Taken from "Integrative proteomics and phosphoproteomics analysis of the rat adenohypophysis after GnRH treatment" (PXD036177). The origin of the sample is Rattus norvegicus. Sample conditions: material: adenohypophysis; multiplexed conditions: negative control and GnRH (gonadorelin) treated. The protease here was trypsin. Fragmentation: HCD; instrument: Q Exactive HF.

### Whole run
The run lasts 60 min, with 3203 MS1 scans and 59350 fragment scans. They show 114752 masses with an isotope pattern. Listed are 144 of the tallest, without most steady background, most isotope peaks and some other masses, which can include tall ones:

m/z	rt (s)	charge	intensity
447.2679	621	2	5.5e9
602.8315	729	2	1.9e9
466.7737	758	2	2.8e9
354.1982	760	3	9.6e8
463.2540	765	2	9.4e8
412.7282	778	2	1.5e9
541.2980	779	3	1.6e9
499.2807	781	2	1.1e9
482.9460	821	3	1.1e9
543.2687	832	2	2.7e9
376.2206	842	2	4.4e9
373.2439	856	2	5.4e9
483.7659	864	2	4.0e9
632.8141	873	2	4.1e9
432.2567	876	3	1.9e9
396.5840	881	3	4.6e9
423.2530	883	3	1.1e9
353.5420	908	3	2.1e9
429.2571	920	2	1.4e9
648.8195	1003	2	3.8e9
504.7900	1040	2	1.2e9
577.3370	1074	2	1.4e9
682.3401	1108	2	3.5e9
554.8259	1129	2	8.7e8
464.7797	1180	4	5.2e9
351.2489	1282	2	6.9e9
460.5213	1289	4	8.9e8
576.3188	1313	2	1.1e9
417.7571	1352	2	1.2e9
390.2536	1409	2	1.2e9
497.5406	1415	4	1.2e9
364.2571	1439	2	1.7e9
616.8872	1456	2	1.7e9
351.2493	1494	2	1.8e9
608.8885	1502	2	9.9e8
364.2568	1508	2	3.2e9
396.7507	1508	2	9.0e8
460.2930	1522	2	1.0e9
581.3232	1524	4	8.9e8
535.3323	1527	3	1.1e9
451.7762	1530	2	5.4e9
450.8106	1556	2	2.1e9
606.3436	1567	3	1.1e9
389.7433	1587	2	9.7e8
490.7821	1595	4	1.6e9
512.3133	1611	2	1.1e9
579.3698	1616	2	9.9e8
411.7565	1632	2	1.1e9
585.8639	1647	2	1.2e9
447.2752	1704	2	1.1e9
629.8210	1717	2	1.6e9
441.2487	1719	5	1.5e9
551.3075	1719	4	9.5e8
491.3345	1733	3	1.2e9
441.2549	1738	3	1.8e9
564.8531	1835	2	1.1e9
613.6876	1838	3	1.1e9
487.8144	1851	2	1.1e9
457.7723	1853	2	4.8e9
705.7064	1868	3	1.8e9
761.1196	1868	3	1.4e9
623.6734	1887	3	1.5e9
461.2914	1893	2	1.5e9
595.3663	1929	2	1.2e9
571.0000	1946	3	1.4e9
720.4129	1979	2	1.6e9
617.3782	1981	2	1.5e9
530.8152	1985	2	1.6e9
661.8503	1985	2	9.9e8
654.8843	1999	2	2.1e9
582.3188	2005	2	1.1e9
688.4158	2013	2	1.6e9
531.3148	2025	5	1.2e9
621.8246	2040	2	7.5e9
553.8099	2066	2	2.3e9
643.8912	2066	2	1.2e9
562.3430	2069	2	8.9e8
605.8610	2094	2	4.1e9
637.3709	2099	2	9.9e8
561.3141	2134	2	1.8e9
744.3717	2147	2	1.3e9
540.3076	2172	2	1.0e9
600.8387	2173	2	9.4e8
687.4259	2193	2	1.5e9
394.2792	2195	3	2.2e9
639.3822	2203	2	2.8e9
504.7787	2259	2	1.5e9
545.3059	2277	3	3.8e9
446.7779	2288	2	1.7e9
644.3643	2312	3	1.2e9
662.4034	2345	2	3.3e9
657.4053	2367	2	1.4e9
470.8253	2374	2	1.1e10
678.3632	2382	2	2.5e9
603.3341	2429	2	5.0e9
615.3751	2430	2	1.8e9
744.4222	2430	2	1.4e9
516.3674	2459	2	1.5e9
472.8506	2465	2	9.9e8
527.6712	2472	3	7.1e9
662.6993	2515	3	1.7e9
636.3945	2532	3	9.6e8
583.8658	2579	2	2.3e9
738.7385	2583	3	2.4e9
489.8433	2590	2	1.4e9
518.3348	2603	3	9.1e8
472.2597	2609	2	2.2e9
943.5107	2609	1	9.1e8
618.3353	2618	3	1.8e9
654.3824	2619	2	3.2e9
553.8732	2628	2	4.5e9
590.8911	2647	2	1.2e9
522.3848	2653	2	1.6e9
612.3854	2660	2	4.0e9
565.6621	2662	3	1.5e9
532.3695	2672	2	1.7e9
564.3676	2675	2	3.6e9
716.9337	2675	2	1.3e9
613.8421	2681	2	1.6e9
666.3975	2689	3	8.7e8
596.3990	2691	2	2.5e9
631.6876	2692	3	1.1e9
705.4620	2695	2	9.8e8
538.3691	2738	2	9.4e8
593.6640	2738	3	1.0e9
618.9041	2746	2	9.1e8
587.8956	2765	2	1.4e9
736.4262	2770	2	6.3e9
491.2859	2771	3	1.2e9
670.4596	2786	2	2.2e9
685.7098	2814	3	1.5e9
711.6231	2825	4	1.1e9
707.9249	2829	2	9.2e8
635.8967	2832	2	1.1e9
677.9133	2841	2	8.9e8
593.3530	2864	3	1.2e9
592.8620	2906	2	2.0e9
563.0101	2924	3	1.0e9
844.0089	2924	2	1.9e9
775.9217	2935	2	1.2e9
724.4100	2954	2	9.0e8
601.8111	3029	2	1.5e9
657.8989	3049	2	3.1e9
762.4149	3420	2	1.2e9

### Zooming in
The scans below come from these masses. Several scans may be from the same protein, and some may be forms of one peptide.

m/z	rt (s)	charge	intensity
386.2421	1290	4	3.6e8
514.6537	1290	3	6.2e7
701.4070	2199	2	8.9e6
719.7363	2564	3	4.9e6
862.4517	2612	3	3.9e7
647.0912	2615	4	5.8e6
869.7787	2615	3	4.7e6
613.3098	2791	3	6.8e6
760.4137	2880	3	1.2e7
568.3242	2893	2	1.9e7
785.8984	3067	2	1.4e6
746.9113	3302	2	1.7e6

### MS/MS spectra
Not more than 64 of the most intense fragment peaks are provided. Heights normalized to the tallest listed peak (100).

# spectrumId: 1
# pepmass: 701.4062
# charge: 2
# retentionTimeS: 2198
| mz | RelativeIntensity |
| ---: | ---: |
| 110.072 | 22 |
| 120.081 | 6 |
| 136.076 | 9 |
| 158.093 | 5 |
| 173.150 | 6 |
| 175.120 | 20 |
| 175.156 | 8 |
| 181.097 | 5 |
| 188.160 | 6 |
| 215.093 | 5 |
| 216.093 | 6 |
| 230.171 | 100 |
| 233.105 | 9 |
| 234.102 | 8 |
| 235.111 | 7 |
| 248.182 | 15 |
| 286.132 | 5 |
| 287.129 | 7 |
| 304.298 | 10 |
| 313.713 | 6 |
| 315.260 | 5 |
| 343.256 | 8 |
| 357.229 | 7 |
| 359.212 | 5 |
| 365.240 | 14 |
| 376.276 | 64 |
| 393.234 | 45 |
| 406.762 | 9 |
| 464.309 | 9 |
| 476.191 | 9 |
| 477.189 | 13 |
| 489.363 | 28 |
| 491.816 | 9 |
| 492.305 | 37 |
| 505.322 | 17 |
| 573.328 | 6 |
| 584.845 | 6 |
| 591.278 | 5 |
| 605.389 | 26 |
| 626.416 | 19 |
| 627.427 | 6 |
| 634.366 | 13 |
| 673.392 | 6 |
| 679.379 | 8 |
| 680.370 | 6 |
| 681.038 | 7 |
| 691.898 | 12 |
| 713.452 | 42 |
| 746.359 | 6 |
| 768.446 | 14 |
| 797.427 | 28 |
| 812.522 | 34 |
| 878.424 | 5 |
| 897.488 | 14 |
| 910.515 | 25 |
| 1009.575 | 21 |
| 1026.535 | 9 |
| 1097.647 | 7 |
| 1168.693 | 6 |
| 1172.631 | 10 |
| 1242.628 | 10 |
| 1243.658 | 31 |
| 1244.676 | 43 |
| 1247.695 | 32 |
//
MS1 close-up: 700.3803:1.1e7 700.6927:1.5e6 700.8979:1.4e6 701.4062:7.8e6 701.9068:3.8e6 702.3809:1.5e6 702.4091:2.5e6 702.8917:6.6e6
Marked peaks: {"136.076": "Imm-Y", "230.171": "cleaved tag", "365.240": "a1", "376.276": "y1", "393.234": "b1", "464.309": "a2", "492.305": "b2", "505.322": "y2", "605.389": "b3", "634.366": "y3", "768.446": "b4", "797.427": "y4", "897.488": "b5", "910.515": "y5", "1009.575": "y6", "1026.535": "b6"}
Peptide call: (tmt)-YVLYEEK(tmt)
Probability correct: 0.99
Source protein: Extracellular matrix organizing protein FRAS1 (Fras1, A0A8I6AIZ0)

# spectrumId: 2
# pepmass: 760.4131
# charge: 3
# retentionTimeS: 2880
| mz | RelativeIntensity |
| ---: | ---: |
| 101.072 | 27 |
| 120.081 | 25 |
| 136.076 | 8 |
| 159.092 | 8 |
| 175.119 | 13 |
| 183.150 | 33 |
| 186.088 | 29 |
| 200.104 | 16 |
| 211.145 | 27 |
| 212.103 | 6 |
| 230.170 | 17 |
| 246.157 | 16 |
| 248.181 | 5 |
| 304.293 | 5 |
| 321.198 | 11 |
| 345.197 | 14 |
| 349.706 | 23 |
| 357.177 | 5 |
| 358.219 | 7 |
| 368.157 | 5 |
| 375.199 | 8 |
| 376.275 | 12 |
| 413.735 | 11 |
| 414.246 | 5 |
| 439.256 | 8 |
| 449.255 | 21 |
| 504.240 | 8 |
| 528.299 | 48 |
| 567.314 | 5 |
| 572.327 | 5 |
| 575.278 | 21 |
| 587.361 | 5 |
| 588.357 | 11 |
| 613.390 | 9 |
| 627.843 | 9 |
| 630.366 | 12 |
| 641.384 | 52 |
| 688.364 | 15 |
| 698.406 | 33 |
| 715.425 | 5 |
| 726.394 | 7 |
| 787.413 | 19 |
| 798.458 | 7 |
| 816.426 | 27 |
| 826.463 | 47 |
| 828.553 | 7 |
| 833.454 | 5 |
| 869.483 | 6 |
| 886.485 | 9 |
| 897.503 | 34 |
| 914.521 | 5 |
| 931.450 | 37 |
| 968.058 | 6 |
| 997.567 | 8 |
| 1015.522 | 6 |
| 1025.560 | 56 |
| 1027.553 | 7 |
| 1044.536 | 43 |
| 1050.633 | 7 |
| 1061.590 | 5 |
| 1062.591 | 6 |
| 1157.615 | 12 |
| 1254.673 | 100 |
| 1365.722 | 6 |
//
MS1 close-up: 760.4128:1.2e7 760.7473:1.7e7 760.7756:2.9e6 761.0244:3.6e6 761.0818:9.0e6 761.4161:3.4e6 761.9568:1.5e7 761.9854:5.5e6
Marked peaks: {"101.072": "Imm-Q", "175.119": "y1", "183.150": "int PI-CO", "186.088": "int GQ", "200.104": "int QA", "211.145": "int PI", "230.170": "cleaved tag", "246.157": "y2", "357.177": "int IDQ", "375.199": "y3", "439.256": "int PIID", "504.240": "y4", "528.299": "b3", "567.314": "int PIIDQ", "575.278": "y5", "613.390": "a4", "627.843": "y11++", "641.384": "b4", "688.364": "y6", "698.406": "b5", "816.426": "y7", "826.463": "b6", "897.503": "b7", "931.450": "y8", "997.567": "a8", "1025.560": "b8", "1044.536": "y9", "1157.615": "y10", "1254.673": "y11"}
Peptide call: (tmt)-PSNIGQAQPIIDQLAEEAR
Probability correct: 0.99
Source protein: Poly(U)-binding-splicing factor PUF60 (Puf60, Q9WV25)

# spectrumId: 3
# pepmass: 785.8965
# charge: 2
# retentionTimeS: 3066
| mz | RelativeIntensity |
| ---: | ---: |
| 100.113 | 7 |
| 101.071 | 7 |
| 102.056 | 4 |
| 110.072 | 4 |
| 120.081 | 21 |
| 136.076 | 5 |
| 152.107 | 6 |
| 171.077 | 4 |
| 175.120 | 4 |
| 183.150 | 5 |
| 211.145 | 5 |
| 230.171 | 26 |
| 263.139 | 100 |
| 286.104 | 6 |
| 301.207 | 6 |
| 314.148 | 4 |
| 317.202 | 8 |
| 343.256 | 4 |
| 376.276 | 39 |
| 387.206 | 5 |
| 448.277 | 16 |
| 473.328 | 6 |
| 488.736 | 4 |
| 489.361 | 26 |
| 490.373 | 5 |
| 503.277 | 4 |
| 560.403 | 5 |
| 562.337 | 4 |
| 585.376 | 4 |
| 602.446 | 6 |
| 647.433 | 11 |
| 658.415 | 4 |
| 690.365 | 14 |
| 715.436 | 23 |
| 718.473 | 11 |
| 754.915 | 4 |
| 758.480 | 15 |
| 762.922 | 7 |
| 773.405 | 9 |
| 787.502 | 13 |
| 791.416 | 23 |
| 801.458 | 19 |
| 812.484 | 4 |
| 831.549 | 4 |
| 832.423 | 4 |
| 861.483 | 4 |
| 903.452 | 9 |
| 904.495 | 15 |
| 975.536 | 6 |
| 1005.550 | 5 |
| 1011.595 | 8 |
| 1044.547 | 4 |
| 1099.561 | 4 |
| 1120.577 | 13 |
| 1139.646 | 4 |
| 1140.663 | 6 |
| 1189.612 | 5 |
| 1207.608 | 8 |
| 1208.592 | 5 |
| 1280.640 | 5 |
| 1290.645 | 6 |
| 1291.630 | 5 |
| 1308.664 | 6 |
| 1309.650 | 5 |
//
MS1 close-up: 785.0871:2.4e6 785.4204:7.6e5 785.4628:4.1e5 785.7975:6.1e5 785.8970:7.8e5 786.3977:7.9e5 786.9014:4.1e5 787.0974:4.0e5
Marked peaks: {"102.056": "Imm-E", "120.081": "Imm-F", "230.171": "cleaved tag", "263.139": "y2", "317.202": "b1", "690.365": "b4", "773.405": "b5-H2O", "791.416": "b5", "904.495": "b6", "1005.550": "b7", "1120.577": "b8", "1207.608": "b9", "1290.645": "b10-H2O", "1308.664": "b10"}
Peptide call: (tmt)-SPFETITDSTPF
Probability correct: 0.99
Source protein: Extracellular matrix organizing protein FRAS1 (Fras1, A0A8I6AIZ0)

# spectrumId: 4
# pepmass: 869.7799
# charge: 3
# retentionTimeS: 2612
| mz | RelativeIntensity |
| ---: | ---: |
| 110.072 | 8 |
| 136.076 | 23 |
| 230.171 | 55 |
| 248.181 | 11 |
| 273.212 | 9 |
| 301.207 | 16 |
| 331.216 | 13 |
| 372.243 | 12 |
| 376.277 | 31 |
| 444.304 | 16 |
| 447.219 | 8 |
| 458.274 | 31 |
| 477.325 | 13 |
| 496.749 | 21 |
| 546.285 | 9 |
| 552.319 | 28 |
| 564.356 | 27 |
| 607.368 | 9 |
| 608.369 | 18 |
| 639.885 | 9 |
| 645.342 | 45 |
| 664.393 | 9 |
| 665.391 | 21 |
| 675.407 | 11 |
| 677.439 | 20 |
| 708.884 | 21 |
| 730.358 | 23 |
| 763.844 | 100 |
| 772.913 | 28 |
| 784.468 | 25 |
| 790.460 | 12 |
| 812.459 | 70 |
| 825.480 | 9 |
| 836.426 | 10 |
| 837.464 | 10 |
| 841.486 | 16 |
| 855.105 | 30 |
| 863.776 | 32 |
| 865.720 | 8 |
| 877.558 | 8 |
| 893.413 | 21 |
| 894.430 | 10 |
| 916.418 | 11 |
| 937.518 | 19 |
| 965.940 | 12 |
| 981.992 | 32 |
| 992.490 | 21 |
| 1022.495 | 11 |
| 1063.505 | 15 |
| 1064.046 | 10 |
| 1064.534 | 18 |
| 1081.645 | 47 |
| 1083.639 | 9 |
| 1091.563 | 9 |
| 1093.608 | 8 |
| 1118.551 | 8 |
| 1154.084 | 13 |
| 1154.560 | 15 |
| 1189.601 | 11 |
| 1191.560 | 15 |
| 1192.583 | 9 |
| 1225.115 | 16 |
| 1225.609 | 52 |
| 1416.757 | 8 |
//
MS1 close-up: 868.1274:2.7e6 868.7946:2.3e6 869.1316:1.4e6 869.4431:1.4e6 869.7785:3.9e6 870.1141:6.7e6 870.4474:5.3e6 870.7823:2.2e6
Marked peaks: {"230.171": "cleaved tag", "273.212": "a1", "301.207": "b1", "372.243": "b2", "376.277": "y1", "477.325": "y2", "564.356": "y3", "645.342": "b5", "677.439": "y4", "708.884": "y11++", "772.913": "y13++", "863.776": "precursor-H2O+++", "877.558": "y6", "981.992": "y17++", "1063.505": "b9", "1081.645": "y8", "1118.551": "y20++", "1191.560": "b11", "1416.757": "y11"}
Peptide call: (tmt)-AASADSTTEGAPTDGFTVLSTK(tmt) and a sodium ion in place of a proton (+21.982 Da), position not fixed by the fragments
Probability correct: 0.90
Source protein: Core histone macro-H2A.1 (Macroh2a1, Q02874)

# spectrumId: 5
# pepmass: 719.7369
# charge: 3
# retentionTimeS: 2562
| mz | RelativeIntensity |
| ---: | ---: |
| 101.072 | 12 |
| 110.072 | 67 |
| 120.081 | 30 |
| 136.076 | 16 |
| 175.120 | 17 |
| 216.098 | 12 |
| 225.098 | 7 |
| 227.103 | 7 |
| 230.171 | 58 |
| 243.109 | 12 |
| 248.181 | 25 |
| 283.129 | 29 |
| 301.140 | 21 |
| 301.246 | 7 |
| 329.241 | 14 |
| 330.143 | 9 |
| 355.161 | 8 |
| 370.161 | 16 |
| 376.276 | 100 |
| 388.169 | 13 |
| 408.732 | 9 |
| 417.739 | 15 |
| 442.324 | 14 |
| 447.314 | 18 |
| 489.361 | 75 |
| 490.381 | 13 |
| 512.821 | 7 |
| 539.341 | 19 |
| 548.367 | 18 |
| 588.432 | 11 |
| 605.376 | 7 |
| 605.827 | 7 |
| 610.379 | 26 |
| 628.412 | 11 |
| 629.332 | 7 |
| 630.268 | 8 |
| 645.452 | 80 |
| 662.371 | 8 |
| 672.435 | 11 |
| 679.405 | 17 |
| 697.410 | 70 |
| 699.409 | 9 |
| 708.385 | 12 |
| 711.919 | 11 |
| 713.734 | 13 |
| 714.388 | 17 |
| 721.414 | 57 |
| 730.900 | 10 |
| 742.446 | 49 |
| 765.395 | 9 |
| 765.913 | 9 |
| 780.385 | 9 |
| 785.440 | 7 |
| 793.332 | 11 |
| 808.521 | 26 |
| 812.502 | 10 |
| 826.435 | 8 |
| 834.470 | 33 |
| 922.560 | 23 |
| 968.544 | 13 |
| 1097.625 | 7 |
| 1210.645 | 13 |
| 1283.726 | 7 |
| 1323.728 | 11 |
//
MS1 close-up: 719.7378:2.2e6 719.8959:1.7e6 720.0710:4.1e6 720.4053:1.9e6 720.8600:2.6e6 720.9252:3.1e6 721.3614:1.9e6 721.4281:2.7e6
Marked peaks: {"101.072": "Imm-Q", "110.072": "Imm-H", "136.076": "Imm-Y", "225.098": "int HS", "227.103": "int PE", "230.171": "cleaved tag", "243.109": "int QN", "301.246": "a1", "329.241": "b1", "355.161": "int PEQ", "376.276": "y1", "408.732": "y5-H2O++", "417.739": "y5++", "442.324": "b2", "539.341": "y2", "610.379": "y3", "679.405": "y4-H2O", "697.410": "y4", "708.385": "y10++", "713.734": "precursor-H2O+++", "730.900": "b10++", "742.446": "b4", "765.395": "y11++", "834.470": "y5", "968.544": "b6", "1210.645": "b8", "1323.728": "b9"}
Peptide call: (tmt)-VLWNPEQNLHSAYK(tmt)
Probability correct: 0.99
Source protein: Extracellular matrix organizing protein FRAS1 (Fras1, A0A8I6AIZ0)

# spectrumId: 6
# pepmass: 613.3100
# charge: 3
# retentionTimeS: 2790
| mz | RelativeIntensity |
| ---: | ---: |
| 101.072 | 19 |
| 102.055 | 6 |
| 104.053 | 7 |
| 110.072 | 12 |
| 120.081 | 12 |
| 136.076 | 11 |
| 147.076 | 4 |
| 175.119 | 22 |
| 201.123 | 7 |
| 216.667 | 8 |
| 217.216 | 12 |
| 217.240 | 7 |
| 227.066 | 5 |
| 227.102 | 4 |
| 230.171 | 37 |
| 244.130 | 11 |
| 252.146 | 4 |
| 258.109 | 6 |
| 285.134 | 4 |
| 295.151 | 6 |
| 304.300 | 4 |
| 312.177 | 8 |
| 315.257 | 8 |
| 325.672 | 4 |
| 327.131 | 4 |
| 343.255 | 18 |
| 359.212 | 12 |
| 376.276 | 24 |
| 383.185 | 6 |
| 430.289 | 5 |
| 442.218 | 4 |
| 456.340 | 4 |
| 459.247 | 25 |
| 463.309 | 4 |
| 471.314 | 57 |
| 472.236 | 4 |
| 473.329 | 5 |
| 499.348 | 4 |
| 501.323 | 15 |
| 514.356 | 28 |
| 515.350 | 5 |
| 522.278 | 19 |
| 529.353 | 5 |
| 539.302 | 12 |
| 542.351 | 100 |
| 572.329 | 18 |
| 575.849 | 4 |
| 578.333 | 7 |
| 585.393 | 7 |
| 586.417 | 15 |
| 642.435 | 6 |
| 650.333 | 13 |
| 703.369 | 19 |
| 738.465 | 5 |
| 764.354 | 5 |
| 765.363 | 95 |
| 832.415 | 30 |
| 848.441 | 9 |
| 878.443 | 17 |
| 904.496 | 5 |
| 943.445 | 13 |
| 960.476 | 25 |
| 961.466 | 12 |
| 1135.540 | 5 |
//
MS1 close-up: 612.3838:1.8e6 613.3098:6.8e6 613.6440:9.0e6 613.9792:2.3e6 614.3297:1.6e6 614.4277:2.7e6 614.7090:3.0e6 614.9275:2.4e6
Marked peaks: {"101.072": "Imm-Q", "102.055": "Imm-E", "104.053": "Imm-M", "110.072": "Imm-H", "120.081": "Imm-F", "136.076": "Imm-Y", "175.119": "y1", "230.171": "cleaved tag", "258.109": "int QE", "285.134": "int FH", "295.151": "y2-NH3", "312.177": "y2", "359.212": "b1", "442.218": "y3-NH3", "459.247": "y3", "522.278": "b2", "572.329": "y4", "650.333": "b3", "703.369": "y5", "765.363": "b4", "832.415": "y6", "878.443": "b5", "943.445": "y7-NH3", "960.476": "y7", "1135.540": "b7"}
Peptide call: (tmt)-EYQDIQEMIFHR
Probability correct: 0.99
Source protein: Amine oxidase [copper-containing] 3 (Aoc3, O08590)

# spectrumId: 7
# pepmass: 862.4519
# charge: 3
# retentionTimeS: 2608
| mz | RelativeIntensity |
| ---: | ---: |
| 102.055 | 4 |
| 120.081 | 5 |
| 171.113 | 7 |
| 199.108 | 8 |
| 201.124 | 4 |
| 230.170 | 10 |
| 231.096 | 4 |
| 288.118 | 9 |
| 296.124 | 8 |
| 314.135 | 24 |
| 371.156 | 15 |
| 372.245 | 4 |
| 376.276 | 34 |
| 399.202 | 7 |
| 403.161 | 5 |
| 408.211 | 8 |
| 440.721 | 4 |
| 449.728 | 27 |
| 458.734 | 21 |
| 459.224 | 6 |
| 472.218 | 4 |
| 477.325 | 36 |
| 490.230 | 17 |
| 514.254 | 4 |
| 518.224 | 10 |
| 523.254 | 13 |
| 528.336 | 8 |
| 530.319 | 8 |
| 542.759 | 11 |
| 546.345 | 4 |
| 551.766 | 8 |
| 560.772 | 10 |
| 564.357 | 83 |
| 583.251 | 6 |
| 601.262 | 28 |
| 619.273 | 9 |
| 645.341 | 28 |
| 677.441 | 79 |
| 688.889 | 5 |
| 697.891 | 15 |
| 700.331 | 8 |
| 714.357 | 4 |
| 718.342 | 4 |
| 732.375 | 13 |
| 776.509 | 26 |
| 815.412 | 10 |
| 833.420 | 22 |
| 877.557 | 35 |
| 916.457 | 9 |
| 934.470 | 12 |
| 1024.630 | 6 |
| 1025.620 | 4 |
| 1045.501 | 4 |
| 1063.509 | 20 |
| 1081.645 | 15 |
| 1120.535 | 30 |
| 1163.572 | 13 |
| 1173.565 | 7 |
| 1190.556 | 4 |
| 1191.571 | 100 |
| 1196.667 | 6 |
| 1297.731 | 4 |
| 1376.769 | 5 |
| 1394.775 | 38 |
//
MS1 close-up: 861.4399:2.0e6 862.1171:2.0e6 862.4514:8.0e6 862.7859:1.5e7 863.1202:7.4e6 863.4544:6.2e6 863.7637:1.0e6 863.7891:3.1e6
Against scan 4, the neutral mass is about 21.98 Da lighter. Recurring here: that scan's b9, b11, y1, y2, y3, y4, y6 and y8. Moved by the same mass, divided by the ion's charge: that scan's y11 to 1394.775, y11++ to 697.891.
Marked peaks: {"102.055": "Imm-E", "120.081": "Imm-F", "171.113": "int PT-CO", "199.108": "int PT", "201.124": "int TV", "230.170": "cleaved tag", "231.096": "int TE", "288.118": "int TEG", "296.124": "int PTD-H2O", "314.135": "int PTD", "371.156": "int PTDG", "372.245": "b2", "376.276": "y1", "477.325": "y2", "518.224": "int PTDGF", "530.319": "b4", "546.345": "y3-H2O", "564.357": "y3", "619.273": "int PTDGFT", "645.341": "b5", "677.441": "y4", "688.889": "y11-H2O++", "697.891": "y11++", "714.357": "b6-H2O", "732.375": "b6", "776.509": "y5", "815.412": "b7-H2O", "833.420": "b7", "877.557": "y6", "916.457": "b8-H2O", "934.470": "b8", "1024.630": "y7", "1045.501": "b9-H2O", "1063.509": "b9", "1081.645": "y8", "1120.535": "b10", "1163.572": "a11", "1173.565": "b11-H2O", "1191.571": "b11", "1196.667": "y9", "1297.731": "y10", "1376.769": "y11-H2O", "1394.775": "y11"}
Peptide call: (tmt)-AASADSTTEGAPTDGFTVLSTK(tmt)
Probability correct: 0.99
Source protein: Core histone macro-H2A.1 (Macroh2a1, Q02874)

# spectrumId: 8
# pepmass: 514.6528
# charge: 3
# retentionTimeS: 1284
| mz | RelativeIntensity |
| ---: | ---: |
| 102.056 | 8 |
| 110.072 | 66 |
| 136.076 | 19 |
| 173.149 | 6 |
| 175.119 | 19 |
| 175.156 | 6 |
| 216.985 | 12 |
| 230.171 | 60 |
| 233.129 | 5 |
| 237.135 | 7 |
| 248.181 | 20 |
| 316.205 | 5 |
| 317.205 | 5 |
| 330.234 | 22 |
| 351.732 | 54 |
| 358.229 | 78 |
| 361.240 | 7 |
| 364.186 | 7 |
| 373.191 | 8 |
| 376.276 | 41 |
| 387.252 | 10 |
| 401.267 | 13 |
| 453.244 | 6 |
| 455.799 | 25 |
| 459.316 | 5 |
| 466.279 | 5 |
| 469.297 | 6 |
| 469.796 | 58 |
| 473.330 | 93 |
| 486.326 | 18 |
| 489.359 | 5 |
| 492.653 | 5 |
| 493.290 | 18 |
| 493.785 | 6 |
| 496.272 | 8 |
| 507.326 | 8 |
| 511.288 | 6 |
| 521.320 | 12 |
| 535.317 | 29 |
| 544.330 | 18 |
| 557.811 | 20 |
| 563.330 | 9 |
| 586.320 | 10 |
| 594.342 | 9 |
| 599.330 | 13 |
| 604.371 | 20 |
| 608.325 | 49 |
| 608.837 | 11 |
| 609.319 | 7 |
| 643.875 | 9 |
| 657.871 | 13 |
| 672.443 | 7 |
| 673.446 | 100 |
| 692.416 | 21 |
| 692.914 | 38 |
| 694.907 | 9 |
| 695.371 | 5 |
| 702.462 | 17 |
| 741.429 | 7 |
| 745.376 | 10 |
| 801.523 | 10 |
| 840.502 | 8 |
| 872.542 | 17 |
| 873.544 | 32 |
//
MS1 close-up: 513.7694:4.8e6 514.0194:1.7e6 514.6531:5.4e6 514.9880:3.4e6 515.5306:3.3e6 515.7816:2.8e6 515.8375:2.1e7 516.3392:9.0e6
Marked peaks: {"110.072": "Imm-H", "230.171": "cleaved tag", "351.732": "b2++", "376.276": "y1", "401.267": "b3++", "469.796": "b4++", "473.330": "y2", "535.317": "b5++", "604.371": "y3", "702.462": "b2", "741.429": "y4", "801.523": "b3", "840.502": "y5"}
Peptide call: (tmt)-K(tmt)DVHMPK(tmt)
Probability correct: 0.99
Source protein: Small ribosomal subunit protein eS10 (Rps10, P63326)

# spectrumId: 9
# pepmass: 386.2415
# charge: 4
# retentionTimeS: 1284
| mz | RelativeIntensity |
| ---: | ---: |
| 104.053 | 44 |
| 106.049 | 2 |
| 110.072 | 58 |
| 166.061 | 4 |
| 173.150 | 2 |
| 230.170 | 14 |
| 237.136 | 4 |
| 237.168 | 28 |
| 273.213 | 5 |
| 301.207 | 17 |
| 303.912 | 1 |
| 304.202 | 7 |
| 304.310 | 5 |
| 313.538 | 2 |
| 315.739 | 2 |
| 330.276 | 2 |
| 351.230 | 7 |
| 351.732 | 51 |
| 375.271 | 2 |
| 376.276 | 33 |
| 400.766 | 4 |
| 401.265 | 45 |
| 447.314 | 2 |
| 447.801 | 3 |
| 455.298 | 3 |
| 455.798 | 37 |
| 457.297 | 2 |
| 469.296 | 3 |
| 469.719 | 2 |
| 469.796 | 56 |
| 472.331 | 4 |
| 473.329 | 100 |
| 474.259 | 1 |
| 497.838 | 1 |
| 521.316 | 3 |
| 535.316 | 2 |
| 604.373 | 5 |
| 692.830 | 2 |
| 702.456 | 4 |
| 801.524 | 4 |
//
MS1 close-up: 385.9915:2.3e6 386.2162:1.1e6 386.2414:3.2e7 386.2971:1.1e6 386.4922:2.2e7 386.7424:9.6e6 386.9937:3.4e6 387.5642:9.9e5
The same neutral mass as scan 8, at another charge and at about the same time. The peaks in common include scan 8's b2++, b3, b3++, b4++, b5++, y1, y2 and y3.
Marked peaks: {"104.053": "Imm-M", "110.072": "Imm-H", "230.170": "cleaved tag", "237.136": "int VH", "237.168": "y2++", "351.732": "b2++", "376.276": "y1", "401.265": "b3++", "469.796": "b4++", "473.329": "y2", "535.316": "b5++", "604.373": "y3", "702.456": "b2", "801.524": "b3"}
Peptide call: (tmt)-K(tmt)DVHMPK(tmt)
Probability correct: 0.95
Source protein: Small ribosomal subunit protein eS10 (Rps10, P63326)

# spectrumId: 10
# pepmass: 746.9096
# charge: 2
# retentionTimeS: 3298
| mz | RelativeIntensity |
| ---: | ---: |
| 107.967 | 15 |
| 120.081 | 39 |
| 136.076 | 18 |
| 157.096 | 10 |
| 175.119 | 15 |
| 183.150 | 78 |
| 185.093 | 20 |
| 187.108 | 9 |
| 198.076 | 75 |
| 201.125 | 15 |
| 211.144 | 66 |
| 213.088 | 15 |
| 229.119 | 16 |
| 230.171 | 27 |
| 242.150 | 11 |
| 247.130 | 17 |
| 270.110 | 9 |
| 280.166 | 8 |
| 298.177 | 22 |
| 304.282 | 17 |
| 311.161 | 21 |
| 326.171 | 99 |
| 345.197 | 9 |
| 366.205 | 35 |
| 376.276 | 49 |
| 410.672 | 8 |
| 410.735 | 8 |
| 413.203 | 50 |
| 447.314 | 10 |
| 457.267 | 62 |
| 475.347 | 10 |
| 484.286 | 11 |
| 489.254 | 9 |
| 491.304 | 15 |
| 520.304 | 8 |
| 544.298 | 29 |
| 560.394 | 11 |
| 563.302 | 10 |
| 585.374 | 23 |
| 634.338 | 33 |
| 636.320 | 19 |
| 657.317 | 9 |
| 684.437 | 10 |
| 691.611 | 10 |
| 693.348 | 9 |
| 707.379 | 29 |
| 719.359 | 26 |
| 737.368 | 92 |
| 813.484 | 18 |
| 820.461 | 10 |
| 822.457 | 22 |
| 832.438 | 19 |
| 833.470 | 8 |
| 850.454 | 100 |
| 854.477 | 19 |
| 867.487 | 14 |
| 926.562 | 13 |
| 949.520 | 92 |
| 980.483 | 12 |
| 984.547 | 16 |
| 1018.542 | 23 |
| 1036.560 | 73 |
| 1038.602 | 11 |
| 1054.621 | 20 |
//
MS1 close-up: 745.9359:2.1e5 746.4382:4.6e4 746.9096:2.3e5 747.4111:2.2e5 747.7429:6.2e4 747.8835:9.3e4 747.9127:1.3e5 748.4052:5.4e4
Marked peaks: {"120.081": "Imm-F", "229.119": "y2-H2O", "230.171": "cleaved tag", "247.130": "y2", "280.166": "int SPL-H2O", "298.177": "int SPL", "326.171": "int PLD", "345.197": "b1", "413.203": "int SPLD", "457.267": "y4", "489.254": "b3", "544.298": "y5", "636.320": "b4", "719.359": "b5-H2O", "737.368": "b5", "822.457": "a6", "832.438": "b6-H2O", "850.454": "b6", "949.520": "b7", "1018.542": "b8-H2O", "1036.560": "b8"}
Peptide call: (tmt)-DSGFTIVSPLDI
Probability correct: 0.99
Source protein: TBC1 domain family member 5 (Tbc1d5, A0A0G2K712)

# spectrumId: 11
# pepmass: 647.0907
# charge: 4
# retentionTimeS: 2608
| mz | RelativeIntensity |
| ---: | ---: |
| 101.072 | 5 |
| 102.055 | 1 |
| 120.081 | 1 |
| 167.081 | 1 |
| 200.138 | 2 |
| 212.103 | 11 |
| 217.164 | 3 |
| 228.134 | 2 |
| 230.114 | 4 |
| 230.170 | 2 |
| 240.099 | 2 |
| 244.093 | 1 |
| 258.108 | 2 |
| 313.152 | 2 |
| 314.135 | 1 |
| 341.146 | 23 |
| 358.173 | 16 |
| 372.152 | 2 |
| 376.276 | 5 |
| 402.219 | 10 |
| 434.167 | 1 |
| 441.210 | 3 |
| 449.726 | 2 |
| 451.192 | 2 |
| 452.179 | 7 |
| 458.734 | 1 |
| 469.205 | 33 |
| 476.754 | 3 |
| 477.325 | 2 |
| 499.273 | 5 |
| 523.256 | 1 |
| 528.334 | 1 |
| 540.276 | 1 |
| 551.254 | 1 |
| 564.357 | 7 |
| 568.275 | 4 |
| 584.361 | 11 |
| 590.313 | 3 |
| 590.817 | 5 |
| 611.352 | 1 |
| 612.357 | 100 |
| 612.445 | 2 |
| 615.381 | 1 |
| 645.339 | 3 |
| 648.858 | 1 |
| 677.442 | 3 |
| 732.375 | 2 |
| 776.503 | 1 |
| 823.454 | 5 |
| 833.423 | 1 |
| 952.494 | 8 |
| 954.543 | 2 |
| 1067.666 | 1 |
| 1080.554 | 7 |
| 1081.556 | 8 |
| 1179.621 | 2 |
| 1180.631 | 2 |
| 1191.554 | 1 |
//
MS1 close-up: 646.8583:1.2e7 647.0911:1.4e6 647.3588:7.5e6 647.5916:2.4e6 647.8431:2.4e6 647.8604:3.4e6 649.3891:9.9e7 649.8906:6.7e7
The same neutral mass as scan 7, at another charge and at about the same time. Recurring here: scan 7's b5, b6, b7, y1, y2, y3, y4 and y5.
Marked peaks: {"102.055": "Imm-E", "120.081": "Imm-F", "230.170": "cleaved tag", "376.276": "y1", "477.325": "y2", "564.357": "y3", "645.339": "b5", "677.442": "y4", "732.375": "b6", "776.503": "y5", "833.423": "b7"}
Peptide call: (tmt)-AASADSTTEGAPTDGFTVLSTK(tmt)
Probability correct: 0.90
Source protein: Core histone macro-H2A.1 (Macroh2a1, Q02874)

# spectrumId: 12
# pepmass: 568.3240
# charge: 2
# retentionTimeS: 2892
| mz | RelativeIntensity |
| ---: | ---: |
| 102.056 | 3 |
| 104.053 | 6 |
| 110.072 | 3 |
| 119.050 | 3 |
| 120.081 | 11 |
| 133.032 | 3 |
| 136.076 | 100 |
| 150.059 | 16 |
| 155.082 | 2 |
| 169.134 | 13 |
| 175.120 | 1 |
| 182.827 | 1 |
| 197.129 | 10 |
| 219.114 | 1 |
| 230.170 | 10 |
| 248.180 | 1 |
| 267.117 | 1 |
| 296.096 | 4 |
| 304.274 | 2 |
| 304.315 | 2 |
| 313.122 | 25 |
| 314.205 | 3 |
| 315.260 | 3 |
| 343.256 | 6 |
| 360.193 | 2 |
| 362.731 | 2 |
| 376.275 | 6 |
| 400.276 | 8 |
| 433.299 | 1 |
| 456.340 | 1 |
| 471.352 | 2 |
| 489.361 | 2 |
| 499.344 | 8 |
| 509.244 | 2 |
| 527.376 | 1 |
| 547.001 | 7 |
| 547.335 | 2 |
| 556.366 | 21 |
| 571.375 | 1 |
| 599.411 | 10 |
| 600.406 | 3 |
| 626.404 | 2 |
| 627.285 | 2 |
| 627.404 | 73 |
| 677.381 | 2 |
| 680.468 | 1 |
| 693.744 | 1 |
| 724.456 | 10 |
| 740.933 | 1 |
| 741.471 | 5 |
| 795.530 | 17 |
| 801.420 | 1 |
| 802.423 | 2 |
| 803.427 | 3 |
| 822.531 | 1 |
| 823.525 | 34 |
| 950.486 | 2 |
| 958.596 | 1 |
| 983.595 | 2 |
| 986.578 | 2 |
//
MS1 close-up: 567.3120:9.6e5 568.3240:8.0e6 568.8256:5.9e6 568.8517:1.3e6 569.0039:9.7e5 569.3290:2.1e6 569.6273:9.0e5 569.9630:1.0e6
Marked peaks: {"104.053": "Imm-M", "136.076": "Imm-Y", "150.059": "y1", "169.134": "int PV-CO", "197.129": "int PV", "230.170": "cleaved tag", "313.122": "y2", "315.260": "a1", "343.256": "b1", "360.193": "int PVY", "400.276": "b2", "471.352": "a3", "499.344": "b3", "509.244": "y4", "556.366": "b4", "599.411": "a5", "627.404": "b5", "724.456": "b6", "795.530": "a7", "823.525": "b7"}
Peptide call: (tmt)-IGVGAPVYM
Probability correct: 0.99
Source protein: Core histone macro-H2A.1 (Macroh2a1, Q02874)

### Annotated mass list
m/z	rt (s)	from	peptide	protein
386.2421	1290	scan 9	(tmt)-K(tmt)DVHMPK(tmt)	Rps10
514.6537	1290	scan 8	(tmt)-K(tmt)DVHMPK(tmt)	Rps10
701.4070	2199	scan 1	(tmt)-YVLYEEK(tmt)	Fras1
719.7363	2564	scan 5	(tmt)-VLWNPEQNLHSAYK(tmt)	Fras1
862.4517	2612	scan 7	(tmt)-AASADSTTEGAPTDGFTVLSTK(tmt)	Macroh2a1
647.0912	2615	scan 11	(tmt)-AASADSTTEGAPTDGFTVLSTK(tmt)	Macroh2a1
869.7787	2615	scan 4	(tmt)-AASADSTTEGAPTDGFTVLSTK(tmt) with a sodium ion in place of a proton (+21.982 Da) (unlocalised)	Macroh2a1
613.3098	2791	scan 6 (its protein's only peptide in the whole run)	(tmt)-EYQDIQEMIFHR	Aoc3 (rests on one peptide)
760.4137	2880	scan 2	(tmt)-PSNIGQAQPIIDQLAEEAR	Puf60
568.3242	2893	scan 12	(tmt)-IGVGAPVYM	Macroh2a1
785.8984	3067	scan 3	(tmt)-SPFETITDSTPF	Fras1
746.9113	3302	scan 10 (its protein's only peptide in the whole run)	(tmt)-DSGFTIVSPLDI	Tbc1d5 (rests on one peptide)

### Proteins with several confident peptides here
- Scans 1, 3 and 5: 3 peptides of Extracellular matrix organizing protein FRAS1 (Fras1, A0A8I6AIZ0). These scans cover residues 2519-2525, 3245-3256 and 3707-3720 of its 4014 residues.
- Scans 4, 7, 11 and 12: 2 peptides of Core histone macro-H2A.1 (Macroh2a1, Q02874). These scans cover residues 41-49 and 167-188 of its 368 residues.